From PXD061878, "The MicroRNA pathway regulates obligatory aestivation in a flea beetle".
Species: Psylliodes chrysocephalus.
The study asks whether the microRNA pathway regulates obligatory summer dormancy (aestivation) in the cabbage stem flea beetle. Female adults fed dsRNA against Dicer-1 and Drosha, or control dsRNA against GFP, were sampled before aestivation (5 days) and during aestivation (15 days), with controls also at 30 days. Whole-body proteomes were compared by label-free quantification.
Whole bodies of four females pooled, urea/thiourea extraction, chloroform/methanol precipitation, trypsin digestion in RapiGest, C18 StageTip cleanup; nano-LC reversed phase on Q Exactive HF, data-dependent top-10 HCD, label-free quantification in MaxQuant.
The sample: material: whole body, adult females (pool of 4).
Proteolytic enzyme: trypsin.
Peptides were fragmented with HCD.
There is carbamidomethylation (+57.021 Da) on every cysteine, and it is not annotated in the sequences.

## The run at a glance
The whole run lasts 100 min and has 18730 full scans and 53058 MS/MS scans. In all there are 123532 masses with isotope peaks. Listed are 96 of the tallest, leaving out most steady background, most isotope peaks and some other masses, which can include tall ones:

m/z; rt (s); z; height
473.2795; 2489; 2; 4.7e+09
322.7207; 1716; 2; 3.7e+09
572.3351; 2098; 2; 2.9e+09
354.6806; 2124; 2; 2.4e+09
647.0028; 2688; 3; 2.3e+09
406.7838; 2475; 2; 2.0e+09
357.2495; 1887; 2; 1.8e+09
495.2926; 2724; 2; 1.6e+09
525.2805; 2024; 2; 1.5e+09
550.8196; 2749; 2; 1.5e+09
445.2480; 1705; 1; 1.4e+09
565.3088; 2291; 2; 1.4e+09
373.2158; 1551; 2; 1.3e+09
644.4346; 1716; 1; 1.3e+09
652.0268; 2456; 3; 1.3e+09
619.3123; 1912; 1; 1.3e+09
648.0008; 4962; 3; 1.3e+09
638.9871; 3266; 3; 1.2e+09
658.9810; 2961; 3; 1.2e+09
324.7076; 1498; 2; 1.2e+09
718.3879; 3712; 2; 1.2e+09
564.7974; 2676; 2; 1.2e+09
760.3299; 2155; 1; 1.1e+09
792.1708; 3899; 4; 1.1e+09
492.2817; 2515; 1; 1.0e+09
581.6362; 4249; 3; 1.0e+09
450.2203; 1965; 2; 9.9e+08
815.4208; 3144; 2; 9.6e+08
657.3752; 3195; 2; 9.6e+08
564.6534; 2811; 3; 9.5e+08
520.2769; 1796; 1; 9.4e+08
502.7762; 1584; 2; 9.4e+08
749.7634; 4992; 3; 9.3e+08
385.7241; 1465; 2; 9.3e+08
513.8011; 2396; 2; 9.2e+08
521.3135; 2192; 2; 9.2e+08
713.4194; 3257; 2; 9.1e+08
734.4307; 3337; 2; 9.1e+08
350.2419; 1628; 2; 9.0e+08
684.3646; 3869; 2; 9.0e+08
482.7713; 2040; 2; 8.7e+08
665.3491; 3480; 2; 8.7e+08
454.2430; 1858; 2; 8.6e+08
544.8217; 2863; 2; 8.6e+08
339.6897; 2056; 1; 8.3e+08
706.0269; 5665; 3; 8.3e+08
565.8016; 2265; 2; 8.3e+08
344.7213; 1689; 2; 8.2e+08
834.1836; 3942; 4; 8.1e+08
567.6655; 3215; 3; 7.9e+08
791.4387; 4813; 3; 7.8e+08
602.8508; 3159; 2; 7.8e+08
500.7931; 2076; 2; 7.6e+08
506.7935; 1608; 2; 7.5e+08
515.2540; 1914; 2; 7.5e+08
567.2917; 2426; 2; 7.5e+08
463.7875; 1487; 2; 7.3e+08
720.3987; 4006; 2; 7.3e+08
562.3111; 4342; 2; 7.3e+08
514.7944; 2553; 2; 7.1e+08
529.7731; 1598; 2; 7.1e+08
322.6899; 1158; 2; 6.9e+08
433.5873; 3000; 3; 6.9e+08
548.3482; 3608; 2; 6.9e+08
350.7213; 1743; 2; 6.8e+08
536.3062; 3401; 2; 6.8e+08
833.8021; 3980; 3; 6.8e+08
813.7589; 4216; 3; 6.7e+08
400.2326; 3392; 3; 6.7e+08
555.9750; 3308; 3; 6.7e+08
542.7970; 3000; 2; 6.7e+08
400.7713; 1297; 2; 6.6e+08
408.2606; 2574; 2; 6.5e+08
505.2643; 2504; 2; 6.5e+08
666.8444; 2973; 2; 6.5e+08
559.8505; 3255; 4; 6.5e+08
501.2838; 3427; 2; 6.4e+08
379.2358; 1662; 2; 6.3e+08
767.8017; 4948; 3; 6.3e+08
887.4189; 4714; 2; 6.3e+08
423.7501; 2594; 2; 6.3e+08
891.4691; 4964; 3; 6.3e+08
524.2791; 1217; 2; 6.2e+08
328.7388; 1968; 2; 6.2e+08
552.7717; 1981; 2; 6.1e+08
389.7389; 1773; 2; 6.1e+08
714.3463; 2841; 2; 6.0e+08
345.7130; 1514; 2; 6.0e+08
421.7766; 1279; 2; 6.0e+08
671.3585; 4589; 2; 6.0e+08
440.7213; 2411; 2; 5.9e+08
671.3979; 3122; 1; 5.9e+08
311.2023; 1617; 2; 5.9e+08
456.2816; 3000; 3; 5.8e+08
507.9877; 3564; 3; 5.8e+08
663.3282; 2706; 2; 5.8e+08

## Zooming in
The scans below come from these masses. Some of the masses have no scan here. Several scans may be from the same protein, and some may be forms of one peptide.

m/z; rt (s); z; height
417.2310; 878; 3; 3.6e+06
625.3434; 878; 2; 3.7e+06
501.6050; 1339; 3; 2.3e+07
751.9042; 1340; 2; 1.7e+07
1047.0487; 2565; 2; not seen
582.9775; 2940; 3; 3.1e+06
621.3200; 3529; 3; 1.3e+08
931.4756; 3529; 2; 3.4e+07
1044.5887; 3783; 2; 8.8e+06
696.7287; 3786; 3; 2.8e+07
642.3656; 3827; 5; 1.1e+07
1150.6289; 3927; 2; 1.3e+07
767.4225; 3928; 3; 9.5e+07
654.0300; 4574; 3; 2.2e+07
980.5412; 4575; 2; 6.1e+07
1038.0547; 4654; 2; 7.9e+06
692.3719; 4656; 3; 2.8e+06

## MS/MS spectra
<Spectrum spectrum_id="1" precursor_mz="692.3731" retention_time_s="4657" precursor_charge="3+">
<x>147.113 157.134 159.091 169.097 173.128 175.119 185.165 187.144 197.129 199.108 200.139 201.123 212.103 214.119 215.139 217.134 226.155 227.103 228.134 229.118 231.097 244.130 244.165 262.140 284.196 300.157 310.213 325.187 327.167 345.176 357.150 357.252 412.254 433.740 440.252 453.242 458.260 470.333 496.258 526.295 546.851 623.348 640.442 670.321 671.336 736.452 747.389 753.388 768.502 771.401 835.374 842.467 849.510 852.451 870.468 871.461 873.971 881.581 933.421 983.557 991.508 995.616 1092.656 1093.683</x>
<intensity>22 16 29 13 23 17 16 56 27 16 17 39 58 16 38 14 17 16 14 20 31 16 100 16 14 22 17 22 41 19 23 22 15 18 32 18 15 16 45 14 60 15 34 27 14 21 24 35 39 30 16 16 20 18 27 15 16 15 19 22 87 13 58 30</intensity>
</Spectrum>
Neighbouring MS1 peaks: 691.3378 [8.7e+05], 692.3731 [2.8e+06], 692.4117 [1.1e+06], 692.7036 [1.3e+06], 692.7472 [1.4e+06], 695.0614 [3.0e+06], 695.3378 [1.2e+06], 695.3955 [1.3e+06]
Fragment ions: {"262.140": "y2+ +KD", "747.389": "y7+", "991.508": "y9+ +PF", "496.258": "y9++", "357.150": "b3+ +NNQ", "771.401": "b7+", "983.557": "b9+ +LV", "244.130": "y2-H2O+", "753.388": "b7-H2O+"}
ID: NNQISLTLVTPFEGLSVKD - 70%
Protein: Apolipophorin (PSYICH_LOCUS3168, A0A9P0CET2), if the peptide is right

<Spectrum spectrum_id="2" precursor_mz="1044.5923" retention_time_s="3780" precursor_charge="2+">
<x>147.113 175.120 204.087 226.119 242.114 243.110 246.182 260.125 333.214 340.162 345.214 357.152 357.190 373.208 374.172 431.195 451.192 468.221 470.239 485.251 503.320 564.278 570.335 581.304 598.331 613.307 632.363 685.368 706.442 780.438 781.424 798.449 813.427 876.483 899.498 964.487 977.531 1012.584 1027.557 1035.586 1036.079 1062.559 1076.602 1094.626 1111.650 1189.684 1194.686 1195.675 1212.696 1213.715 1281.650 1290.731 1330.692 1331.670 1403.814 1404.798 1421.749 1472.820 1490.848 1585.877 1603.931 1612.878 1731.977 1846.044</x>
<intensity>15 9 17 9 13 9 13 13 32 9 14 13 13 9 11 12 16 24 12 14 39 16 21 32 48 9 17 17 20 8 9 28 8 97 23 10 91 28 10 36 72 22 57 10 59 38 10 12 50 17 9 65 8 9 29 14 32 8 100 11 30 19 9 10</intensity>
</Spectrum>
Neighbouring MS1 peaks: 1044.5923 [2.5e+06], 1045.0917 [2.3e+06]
Fragment ions: {"147.113": "y1+ +K", "246.182": "y2+ +V", "333.214": "y3+ +S", "503.320": "y5+ +GL", "632.363": "y6+ +E", "876.483": "y8+ +PF", "977.531": "y9+ +T", "1076.602": "y10+ +V", "1189.684": "y11+ +L", "1290.731": "y12+ +T", "1403.814": "y13+ +L", "1490.848": "y14+ +S", "1603.931": "y15+ +I", "1731.977": "y16+ +Q", "1846.044": "y17+ +N", "357.190": "b3+ +KNN", "485.251": "b4+ +Q", "598.331": "b5+ +I", "685.368": "b6+ +S", "798.449": "b7+ +L", "899.498": "b8+ +T", "1012.584": "b9+ +L", "1111.650": "b10+ +V", "1212.696": "b11+ +T", "1585.877": "b14+ +PFE", "226.119": "b2-NH3+", "340.162": "b3-NH3+", "468.221": "b4-NH3+", "581.304": "b5-NH3+", "780.438": "b7-H2O+", "781.424": "b7-NH3+", "1094.626": "b10-NH3+", "1194.686": "b11-H2O+", "1195.675": "b11-NH3+", "813.427": "b15-NH3++", "570.335": "a5+", "1035.586": "precursor-H2O++", "1036.079": "precursor-NH3++", "243.110": "int. NQ", "357.152": "int. NNQ", "374.172": "int. PFE", "431.195": "int. PFEG", "470.239": "int. NNQI"}
ID: KNNQISLTLVTPFEGLSVK - 99%
Protein: Apolipophorin (PSYICH_LOCUS3168, A0A9P0CET2)

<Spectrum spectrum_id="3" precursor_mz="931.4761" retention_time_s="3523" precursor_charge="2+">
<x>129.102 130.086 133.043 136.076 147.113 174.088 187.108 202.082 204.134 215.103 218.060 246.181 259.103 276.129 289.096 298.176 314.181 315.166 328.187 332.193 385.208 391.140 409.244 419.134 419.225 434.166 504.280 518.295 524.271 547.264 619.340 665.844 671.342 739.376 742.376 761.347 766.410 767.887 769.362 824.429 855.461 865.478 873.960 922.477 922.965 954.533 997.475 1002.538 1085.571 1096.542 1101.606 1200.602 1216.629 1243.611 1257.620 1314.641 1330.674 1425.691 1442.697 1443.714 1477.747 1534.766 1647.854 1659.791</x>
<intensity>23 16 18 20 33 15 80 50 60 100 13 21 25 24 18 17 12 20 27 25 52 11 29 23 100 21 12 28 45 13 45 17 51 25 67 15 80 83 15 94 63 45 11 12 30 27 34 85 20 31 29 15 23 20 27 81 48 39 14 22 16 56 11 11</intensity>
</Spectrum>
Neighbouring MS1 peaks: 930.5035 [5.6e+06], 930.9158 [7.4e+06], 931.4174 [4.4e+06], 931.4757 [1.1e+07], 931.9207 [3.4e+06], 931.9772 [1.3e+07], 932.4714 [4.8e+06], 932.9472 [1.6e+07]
Fragment ions: {"147.113": "y1+ +K", "204.134": "y2+ +G", "332.193": "y3+ +Q", "419.225": "y4+ +S", "518.295": "y5+ +V", "619.340": "y6+ +T", "766.410": "y7+ +F", "865.478": "y8+ +V", "1002.538": "y9+ +H", "1101.606": "y10+ +V", "1216.629": "y11+ +D", "1330.674": "y12+ +N", "665.844": "y12++", "1477.747": "y13+ +F", "739.376": "y13++", "1534.766": "y14+ +G", "767.887": "y14++", "1647.854": "y15+ +I", "824.429": "y15++", "873.960": "y16++ +V", "215.103": "b2+ +DV", "328.187": "b3+ +I", "385.208": "b4+ +G", "761.347": "b7+ +FND", "997.475": "b9+ +VH", "1096.542": "b10+ +V", "1243.611": "b11+ +F", "1443.714": "b13+ +TV", "129.102": "y1-H2O+", "130.086": "y1-NH3+", "314.181": "y3-H2O+", "315.166": "y3-NH3+", "187.108": "a2+", "922.477": "precursor-H2O++", "922.965": "precursor-NH3++", "434.166": "int. GFND"}
ID: DVIGFNDVHVFTVSQGK - 99%
Protein: Apolipophorin (PSYICH_LOCUS3168, A0A9P0CET2)

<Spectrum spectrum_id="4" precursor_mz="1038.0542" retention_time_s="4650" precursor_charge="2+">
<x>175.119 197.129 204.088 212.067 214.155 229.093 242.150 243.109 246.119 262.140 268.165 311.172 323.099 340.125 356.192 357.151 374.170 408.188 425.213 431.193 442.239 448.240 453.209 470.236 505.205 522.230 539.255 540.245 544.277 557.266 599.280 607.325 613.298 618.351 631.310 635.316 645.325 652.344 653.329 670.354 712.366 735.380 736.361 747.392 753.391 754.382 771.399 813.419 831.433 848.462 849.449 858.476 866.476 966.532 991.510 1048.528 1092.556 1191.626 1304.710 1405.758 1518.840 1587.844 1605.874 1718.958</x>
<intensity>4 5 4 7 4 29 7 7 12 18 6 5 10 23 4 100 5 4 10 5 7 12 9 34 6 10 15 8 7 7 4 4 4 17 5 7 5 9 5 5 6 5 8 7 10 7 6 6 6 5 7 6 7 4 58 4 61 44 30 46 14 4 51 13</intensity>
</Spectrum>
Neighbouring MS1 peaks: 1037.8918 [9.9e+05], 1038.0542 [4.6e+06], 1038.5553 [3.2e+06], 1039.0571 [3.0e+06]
Fragment ions: {"262.140": "y2+ +KD", "448.240": "y4+ +SV", "618.351": "y6+ +GL", "747.392": "y7+ +E", "991.510": "y9+ +PF", "1092.556": "y10+ +T", "1191.626": "y11+ +V", "1304.710": "y12+ +L", "1405.758": "y13+ +T", "1518.840": "y14+ +L", "1605.874": "y15+ +S", "1718.958": "y16+ +I", "229.093": "b2+ +NN", "357.151": "b3+ +Q", "470.236": "b4+ +I", "557.266": "b5+ +S", "670.354": "b6+ +L", "771.399": "b7+ +T", "212.067": "b2-NH3+", "340.125": "b3-NH3+", "453.209": "b4-NH3+", "539.255": "b5-H2O+", "540.245": "b5-NH3+", "652.344": "b6-H2O+", "653.329": "b6-NH3+", "753.391": "b7-H2O+", "866.476": "b8-H2O+", "966.532": "b9-NH3+", "442.239": "a4+", "214.155": "int. QI-CO", "242.150": "int. QI", "243.109": "int. NQ", "356.192": "int. NQI", "374.170": "int. PFE", "431.193": "int. PFEG", "544.277": "int. PFEGL", "631.310": "int. PFEGLS"}
ID: NNQISLTLVTPFEGLSVKD - 99%
Protein: Apolipophorin (PSYICH_LOCUS3168, A0A9P0CET2)

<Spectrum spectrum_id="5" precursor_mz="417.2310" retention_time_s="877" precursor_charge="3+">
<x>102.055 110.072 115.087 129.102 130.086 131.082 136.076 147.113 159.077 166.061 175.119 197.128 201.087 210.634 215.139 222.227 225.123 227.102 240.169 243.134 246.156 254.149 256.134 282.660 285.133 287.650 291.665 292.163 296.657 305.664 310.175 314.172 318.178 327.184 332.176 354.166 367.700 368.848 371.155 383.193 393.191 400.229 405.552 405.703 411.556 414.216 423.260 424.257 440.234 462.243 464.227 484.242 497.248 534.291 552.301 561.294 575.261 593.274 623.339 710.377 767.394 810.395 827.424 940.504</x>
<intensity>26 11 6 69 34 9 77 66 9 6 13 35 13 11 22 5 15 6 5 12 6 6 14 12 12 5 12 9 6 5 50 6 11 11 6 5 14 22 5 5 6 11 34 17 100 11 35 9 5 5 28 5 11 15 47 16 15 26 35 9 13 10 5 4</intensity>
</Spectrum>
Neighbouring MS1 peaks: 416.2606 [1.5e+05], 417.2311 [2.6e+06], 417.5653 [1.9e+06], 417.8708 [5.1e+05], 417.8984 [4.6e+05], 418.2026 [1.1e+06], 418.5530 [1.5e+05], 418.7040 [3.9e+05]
Fragment ions: {"147.113": "y1+ +K", "310.175": "y2+ +Y", "423.260": "y3+ +L", "552.301": "y4+ +E", "623.339": "y5+ +A", "710.377": "y6+ +S", "767.394": "y7+ +G", "497.248": "y9++ +PE", "561.294": "y10++ +K", "129.102": "b2++ +KK", "314.172": "b6++", "827.424": "b8+ +AE", "414.216": "b8++", "940.504": "b9+ +L", "130.086": "y1-NH3+", "292.163": "y2-H2O+", "534.291": "y4-H2O+", "240.169": "b2-NH3+", "305.664": "b6-NH3++", "810.395": "b8-NH3+", "405.703": "b8-NH3++", "462.243": "b9-NH3++", "411.556": "precursor-NH3+++", "131.082": "int. SA-CO", "159.077": "int. SA", "201.087": "int. AE", "215.139": "int. EL-CO", "225.123": "int. EL-H2O", "227.102": "int. PE", "243.134": "int. EL", "371.155": "int. PEGS", "102.055": "Imm-E", "136.076": "Imm-Y"}
ID: KKPEGSAELYK - 99%
Protein: Apolipophorin (PSYICH_LOCUS3168, A0A9P0CET2)

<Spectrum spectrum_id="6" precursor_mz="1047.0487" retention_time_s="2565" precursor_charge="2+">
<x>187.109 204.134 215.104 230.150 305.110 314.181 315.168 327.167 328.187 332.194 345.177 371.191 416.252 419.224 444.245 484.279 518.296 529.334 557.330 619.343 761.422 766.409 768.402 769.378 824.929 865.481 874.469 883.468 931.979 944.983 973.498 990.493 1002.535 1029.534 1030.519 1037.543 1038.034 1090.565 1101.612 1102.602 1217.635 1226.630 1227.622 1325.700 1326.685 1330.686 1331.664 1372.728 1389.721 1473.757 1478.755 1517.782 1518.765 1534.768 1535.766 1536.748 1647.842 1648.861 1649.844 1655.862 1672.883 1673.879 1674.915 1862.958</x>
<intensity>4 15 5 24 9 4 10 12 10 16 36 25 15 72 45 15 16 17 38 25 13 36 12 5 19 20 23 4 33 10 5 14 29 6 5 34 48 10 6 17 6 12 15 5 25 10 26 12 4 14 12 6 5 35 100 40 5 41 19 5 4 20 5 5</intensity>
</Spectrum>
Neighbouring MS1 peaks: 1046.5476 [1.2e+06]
Fragment ions: {"204.134": "y2+ +GK", "332.194": "y3+ +Q", "419.224": "y4+ +S", "518.296": "y5+ +V", "619.343": "y6+ +T", "766.409": "y7+ +F", "865.481": "y8+ +V", "1002.535": "y9+ +H", "1101.612": "y10+ +V", "1331.664": "y12+ +N(+0.98)D", "1478.755": "y13+ +F", "1535.766": "y14+ +G", "1648.861": "y15+ +I", "824.929": "y15++", "874.469": "y16++ +V", "1862.958": "y17+ +D", "931.979": "y17++", "230.150": "b2+ +TK", "345.177": "b3+ +D", "444.245": "b4+ +V", "557.330": "b5+ +I", "761.422": "b7+ +GF", "1090.565": "b10+ +N(+0.98)DV", "1227.622": "b11+ +H", "1326.685": "b12+ +V", "1473.757": "b13+ +F", "1673.879": "b15+ +TV", "944.983": "b17++ +SQ", "973.498": "b18++ +G", "187.109": "y2-NH3+", "315.168": "y3-NH3+", "327.167": "b3-H2O+", "1655.862": "b15-H2O+", "416.252": "a4+", "529.334": "a5+", "1037.543": "precursor-H2O++", "1038.034": "precursor-NH3++", "215.104": "int. DV", "328.187": "int. DVI"}
ID: TKDVIGFN(+0.98)DVHVFTVSQGK isolated at M+1 - 60%; or TKDVIGFNDVHVFTVSQGK isolated at M+2 - 25%
A deamidated peptide is hard to tell from a heavier isotope of the unmodified one.
Protein: Apolipophorin (PSYICH_LOCUS3168, A0A9P0CET2)

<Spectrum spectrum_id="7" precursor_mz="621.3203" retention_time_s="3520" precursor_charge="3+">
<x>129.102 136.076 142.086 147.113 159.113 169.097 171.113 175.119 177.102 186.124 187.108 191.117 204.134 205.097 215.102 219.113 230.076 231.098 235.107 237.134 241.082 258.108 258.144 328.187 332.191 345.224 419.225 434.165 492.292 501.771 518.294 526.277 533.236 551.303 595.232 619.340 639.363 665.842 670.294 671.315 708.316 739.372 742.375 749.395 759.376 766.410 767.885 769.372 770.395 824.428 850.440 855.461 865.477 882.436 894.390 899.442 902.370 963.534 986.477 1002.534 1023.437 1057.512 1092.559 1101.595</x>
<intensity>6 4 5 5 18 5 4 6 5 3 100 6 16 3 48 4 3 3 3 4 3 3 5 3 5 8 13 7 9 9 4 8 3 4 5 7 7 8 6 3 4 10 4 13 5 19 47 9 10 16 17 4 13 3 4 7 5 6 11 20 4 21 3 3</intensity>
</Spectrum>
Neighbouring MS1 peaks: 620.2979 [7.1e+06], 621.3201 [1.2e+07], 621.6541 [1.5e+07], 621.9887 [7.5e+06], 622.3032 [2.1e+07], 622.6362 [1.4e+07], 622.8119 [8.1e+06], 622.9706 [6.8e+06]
The same neutral mass as scan 3, at another charge and at about the same time. The peaks in common include that scan's y7+, y8+, y9+, y10+, y12++, y13++, y14++ and y15++.
Fragment ions: {"147.113": "y1+ +K", "204.134": "y2+ +G", "332.191": "y3+ +Q", "419.225": "y4+ +S", "518.294": "y5+ +V", "619.340": "y6+ +T", "766.410": "y7+ +F", "865.477": "y8+ +V", "1002.534": "y9+ +H", "501.771": "y9++", "1101.595": "y10+ +V", "551.303": "y10++", "665.842": "y12++ +ND", "739.372": "y13++ +F", "767.885": "y14++ +G", "824.428": "y15++ +I", "215.102": "b2+ +DV", "328.187": "b3+ +I", "129.102": "y1-H2O+", "186.124": "y2-H2O+", "759.376": "y14-NH3++", "187.108": "a2+", "171.113": "int. IG", "177.102": "int. GF-CO", "205.097": "int. GF", "230.076": "int. ND", "237.134": "int. VH", "434.165": "int. GFND"}
ID: DVIGFNDVHVFTVSQGK - 99%
Protein: Apolipophorin (PSYICH_LOCUS3168, A0A9P0CET2)
Likely co-fragmented peptide: VDATEEQELTEQFGIR (3+, m/z 622.30): y1+ 175.119, y3+ 345.224, y4+ 492.292, y6+ 749.395, y7+ 850.440, b8+ 902.370

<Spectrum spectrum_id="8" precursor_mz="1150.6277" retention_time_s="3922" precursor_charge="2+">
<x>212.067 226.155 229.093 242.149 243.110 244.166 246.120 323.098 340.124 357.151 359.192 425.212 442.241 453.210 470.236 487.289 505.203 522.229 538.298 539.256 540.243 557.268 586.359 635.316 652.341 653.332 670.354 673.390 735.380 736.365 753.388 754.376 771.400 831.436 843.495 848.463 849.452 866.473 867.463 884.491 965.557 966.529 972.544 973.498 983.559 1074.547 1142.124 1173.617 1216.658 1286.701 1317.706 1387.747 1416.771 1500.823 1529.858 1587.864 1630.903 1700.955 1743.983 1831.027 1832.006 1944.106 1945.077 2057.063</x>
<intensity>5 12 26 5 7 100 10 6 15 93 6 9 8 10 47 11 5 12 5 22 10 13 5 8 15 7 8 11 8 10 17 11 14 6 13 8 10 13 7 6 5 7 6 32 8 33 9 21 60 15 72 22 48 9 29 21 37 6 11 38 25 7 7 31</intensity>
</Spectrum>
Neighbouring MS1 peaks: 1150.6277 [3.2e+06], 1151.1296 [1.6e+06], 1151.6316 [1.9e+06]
Against scan 4, this peptide measures about 225.15 Da heavier. Shared peaks include that scan's b2+, b3+, b4+, b5+, b6+ and b7+. Shifted by that mass: that scan's y2+ to 487.289 (y4+ here), y4+ to 673.390 (y6+ here), y6+ to 843.495 (y8+ here), y7+ to 972.544 (y9+ here), y9+ to 1216.658 (y11+ here).
Fragment ions: {"244.166": "y2+ +PK", "359.192": "y3+ +D", "487.289": "y4+ +K", "586.359": "y5+ +V", "673.390": "y6+ +S", "843.495": "y8+ +GL", "972.544": "y9+ +E", "1216.658": "y11+ +PF", "1317.706": "y12+ +T", "1416.771": "y13+ +V", "1529.858": "y14+ +L", "1630.903": "y15+ +T", "1743.983": "y16+ +L", "1831.027": "y17+ +S", "1944.106": "y18+ +I", "229.093": "b2+ +NN", "357.151": "b3+ +Q", "470.236": "b4+ +I", "557.268": "b5+ +S", "670.354": "b6+ +L", "771.400": "b7+ +T", "884.491": "b8+ +L", "983.559": "b9+ +V", "226.155": "y2-H2O+", "212.067": "b2-NH3+", "340.124": "b3-NH3+", "453.210": "b4-NH3+", "539.256": "b5-H2O+", "540.243": "b5-NH3+", "652.341": "b6-H2O+", "653.332": "b6-NH3+", "753.388": "b7-H2O+", "754.376": "b7-NH3+", "866.473": "b8-H2O+", "867.463": "b8-NH3+", "966.529": "b9-NH3+", "442.241": "a4+", "1142.124": "precursor-NH3++", "242.149": "int. QI", "243.110": "int. NQ"}
ID: NNQISLTLVTPFEGLSVKDPK - 99%
Protein: Apolipophorin (PSYICH_LOCUS3168, A0A9P0CET2)

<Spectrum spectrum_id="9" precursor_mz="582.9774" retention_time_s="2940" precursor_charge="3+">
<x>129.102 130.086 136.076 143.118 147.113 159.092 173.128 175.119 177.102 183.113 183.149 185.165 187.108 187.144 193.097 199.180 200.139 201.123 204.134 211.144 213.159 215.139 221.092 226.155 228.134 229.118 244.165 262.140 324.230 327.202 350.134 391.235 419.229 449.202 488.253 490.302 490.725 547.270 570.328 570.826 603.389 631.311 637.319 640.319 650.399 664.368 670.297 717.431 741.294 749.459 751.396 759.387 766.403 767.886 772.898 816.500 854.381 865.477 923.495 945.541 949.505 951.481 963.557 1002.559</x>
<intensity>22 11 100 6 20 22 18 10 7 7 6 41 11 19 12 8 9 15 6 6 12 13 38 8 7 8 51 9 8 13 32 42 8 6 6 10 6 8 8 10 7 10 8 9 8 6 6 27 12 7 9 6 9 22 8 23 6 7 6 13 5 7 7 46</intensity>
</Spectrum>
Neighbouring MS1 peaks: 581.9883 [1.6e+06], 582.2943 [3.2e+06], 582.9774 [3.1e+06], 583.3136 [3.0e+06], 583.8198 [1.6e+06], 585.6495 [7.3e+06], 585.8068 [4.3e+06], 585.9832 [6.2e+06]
Compared with scan 3, the neutral mass is about 115.03 Da lighter. Recurring here: scan 3's y1+, y2+, y4+, y7+, y8+ and y14++. Moved by the same mass: scan 3's b3+ to 213.159 (b2+ here).
Fragment ions: {"147.113": "y1+ +K", "204.134": "y2+ +G", "419.229": "y4+ +SQ", "766.403": "y7+ +FTV", "865.477": "y8+ +V", "767.886": "y14++", "213.159": "b2+ +VI", "129.102": "y1-H2O+", "130.086": "y1-NH3+", "187.108": "y2-NH3+", "185.165": "a2+"}
ID: VIGFNDVHVFTVSQGK - 90%
Protein: Apolipophorin (PSYICH_LOCUS3168, A0A9P0CET2)

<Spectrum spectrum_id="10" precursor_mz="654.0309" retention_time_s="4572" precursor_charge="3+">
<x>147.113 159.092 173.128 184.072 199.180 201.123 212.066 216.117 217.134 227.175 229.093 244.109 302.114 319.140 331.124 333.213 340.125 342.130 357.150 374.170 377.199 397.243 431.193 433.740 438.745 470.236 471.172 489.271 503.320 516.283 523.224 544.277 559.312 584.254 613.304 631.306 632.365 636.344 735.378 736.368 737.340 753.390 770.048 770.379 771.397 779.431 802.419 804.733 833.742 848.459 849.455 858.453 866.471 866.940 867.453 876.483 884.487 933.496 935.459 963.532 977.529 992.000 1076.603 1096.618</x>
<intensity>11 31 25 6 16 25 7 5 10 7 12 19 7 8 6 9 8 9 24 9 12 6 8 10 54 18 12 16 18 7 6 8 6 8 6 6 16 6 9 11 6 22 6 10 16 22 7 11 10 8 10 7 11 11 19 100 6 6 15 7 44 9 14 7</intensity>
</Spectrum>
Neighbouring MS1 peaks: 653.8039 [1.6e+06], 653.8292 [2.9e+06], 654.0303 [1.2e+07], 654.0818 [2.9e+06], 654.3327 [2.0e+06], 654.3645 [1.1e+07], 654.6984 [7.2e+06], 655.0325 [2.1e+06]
Relative to scan 4, the neutral mass is about 115.02 Da lighter. Shared peaks include scan 4's b2+, b3+, b4+ and b7+. Shifted by that mass: scan 4's y2+ to 147.113 (y1+ here), y4+ to 333.213 (y3+ here), y6+ to 503.320 (y5+ here), y7+ to 632.365 (y6+ here), y9+ to 876.483 (y8+ here).
Fragment ions: {"147.113": "y1+ +K", "333.213": "y3+ +SV", "503.320": "y5+ +GL", "632.365": "y6+ +E", "779.431": "y7+ +F", "876.483": "y8+ +P", "438.745": "y8++", "977.529": "y9+ +T", "489.271": "y9++", "1076.603": "y10+ +V", "229.093": "b2+ +NN", "357.150": "b3+ +Q", "470.236": "b4+ +I", "771.397": "b7+ +SLT", "884.487": "b8+ +L", "212.066": "b2-NH3+", "340.125": "b3-NH3+", "753.390": "b7-H2O+", "866.471": "b8-H2O+", "867.453": "b8-NH3+", "173.128": "int. IS-CO", "201.123": "int. IS", "374.170": "int. PFE", "431.193": "int. PFEG", "544.277": "int. PFEGL", "631.306": "int. PFEGLS"}
ID: NNQISLTLVTPFEGLSVK - 99%
Protein: Apolipophorin (PSYICH_LOCUS3168, A0A9P0CET2)

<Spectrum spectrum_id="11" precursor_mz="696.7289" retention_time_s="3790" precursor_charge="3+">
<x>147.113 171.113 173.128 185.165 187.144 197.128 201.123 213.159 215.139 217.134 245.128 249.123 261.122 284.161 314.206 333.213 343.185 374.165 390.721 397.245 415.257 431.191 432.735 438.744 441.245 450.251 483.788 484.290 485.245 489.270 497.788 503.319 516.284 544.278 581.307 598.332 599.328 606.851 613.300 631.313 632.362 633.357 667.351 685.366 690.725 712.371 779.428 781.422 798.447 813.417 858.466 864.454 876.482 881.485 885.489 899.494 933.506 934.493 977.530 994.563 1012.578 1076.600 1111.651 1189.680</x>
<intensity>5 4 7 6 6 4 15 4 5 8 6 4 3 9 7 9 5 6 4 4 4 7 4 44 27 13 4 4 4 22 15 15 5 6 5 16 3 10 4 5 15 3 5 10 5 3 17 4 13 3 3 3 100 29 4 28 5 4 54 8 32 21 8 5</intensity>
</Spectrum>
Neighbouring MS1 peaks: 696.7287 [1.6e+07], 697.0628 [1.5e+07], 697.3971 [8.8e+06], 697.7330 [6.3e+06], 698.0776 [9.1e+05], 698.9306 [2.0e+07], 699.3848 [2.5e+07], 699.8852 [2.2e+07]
Same neutral mass as scan 2, in a different charge state and at about the same time. Shared peaks include scan 2's y1+, y3+, y5+, y6+, y8+, y9+, y10+ and y11+.
Fragment ions: {"147.113": "y1+ +K", "333.213": "y3+ +SV", "503.319": "y5+ +GL", "632.362": "y6+ +E", "779.428": "y7+ +F", "876.482": "y8+ +P", "438.744": "y8++", "977.530": "y9+ +T", "489.270": "y9++", "1076.600": "y10+ +V", "1189.680": "y11+ +L", "485.245": "b4+", "598.332": "b5+ +I", "685.366": "b6+ +S", "343.185": "b6++", "798.447": "b7+ +L", "899.494": "b8+ +T", "450.251": "b8++", "1012.578": "b9+ +L", "1111.651": "b10+ +V", "606.851": "b11++ +T", "215.139": "y4-NH3++", "858.466": "y8-H2O+", "581.307": "b5-NH3+", "667.351": "b6-H2O+", "781.422": "b7-NH3+", "390.721": "b7-H2O++", "881.485": "b8-H2O+", "441.245": "b8-H2O++", "994.563": "b9-H2O+", "497.788": "b9-H2O++", "690.725": "precursor-H2O+++", "171.113": "int. GL", "173.128": "int. IS-CO", "185.165": "int. LV-CO", "201.123": "int. IS", "213.159": "int. LV", "217.134": "int. PF-CO", "245.128": "int. PF", "314.206": "int. ISL", "415.257": "int. ISLT", "431.191": "int. PFEG", "544.278": "int. PFEGL", "631.313": "int. PFEGLS"}
ID: KNNQISLTLVTPFEGLSVK - 99%
Protein: Apolipophorin (PSYICH_LOCUS3168, A0A9P0CET2)

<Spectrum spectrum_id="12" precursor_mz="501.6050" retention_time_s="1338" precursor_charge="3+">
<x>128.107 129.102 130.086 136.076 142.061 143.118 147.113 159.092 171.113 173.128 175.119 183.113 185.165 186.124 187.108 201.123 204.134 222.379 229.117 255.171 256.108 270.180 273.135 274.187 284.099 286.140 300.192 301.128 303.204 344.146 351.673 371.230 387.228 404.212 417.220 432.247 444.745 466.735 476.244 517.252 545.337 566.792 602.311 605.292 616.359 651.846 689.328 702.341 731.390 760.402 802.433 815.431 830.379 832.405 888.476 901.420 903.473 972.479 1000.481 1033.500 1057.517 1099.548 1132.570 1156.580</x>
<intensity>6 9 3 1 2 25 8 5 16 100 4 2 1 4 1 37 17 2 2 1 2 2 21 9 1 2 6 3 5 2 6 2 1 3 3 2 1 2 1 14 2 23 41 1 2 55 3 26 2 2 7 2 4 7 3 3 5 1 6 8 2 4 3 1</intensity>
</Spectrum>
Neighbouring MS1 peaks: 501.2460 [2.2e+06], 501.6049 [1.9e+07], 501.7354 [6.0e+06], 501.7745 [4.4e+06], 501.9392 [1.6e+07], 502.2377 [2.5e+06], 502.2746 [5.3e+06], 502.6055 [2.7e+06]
Fragment ions: {"147.113": "y1+ +K", "204.134": "y2+ +G", "303.204": "y3+ +V", "432.247": "y4+ +E", "689.328": "y6+ +PC", "466.735": "y8++ +SR", "1033.500": "y9+ +T", "1132.570": "y10+ +V", "566.792": "y10++", "602.311": "y11++ +A", "651.846": "y12++ +V", "201.123": "b2+ +SI", "300.192": "b3+ +V", "371.230": "b4+ +A", "129.102": "y1-H2O+", "130.086": "y1-NH3+", "186.124": "y2-H2O+", "187.108": "y2-NH3+", "183.113": "b2-H2O+", "173.128": "a2+", "143.118": "int. VA-CO", "171.113": "int. VA", "229.117": "int. EV", "270.180": "int. VAV", "286.140": "int. EVG"}
ID: SIVAVTSRPCEVGK - 99%
Protein: Apolipophorin (PSYICH_LOCUS3168, A0A9P0CET2)
Likely co-fragmented peptide: VTADVIEAGK (2+, m/z 501.78): y4+ 404.212, y7+ 731.390, y8+ 802.433, y9+ 903.473

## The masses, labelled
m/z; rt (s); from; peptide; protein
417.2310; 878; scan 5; KKPEGSAELYK; Apolipophorin (A0A9P0CET2)
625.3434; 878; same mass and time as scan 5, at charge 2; KKPEGSAELYK; Apolipophorin (A0A9P0CET2)
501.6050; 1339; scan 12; SIVAVTSRPCEVGK; Apolipophorin (A0A9P0CET2)
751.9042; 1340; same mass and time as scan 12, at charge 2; SIVAVTSRPCEVGK; Apolipophorin (A0A9P0CET2)
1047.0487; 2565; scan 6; TKDVIGFN(+0.98)DVHVFTVSQGK isolated at M+1 (uncertain); Apolipophorin (A0A9P0CET2)
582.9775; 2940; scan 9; VIGFNDVHVFTVSQGK; Apolipophorin (A0A9P0CET2)
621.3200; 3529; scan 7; DVIGFNDVHVFTVSQGK; Apolipophorin (A0A9P0CET2)
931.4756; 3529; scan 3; DVIGFNDVHVFTVSQGK; Apolipophorin (A0A9P0CET2)
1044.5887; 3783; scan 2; KNNQISLTLVTPFEGLSVK; Apolipophorin (A0A9P0CET2)
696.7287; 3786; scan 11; KNNQISLTLVTPFEGLSVK; Apolipophorin (A0A9P0CET2)
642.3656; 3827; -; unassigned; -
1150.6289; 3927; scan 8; NNQISLTLVTPFEGLSVKDPK; Apolipophorin (A0A9P0CET2)
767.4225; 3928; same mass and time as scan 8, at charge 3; NNQISLTLVTPFEGLSVKDPK; Apolipophorin (A0A9P0CET2)
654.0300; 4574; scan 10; NNQISLTLVTPFEGLSVK; Apolipophorin (A0A9P0CET2)
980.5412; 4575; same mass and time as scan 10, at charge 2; NNQISLTLVTPFEGLSVK; Apolipophorin (A0A9P0CET2)
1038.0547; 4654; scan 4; NNQISLTLVTPFEGLSVKD; Apolipophorin (A0A9P0CET2)
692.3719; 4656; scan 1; NNQISLTLVTPFEGLSVKD (uncertain); Apolipophorin (A0A9P0CET2), if the peptide is right

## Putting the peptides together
- Scans 2, 3, 4, 5, 6, 7, 8, 9, 10, 11 and 12: 9 peptides of Apolipophorin (PSYICH_LOCUS3168, A0A9P0CET2). These scans cover residues 3189-3202, 3215-3236 and 3238-3267 of its 3356 residues. Scan 1 may belong here too.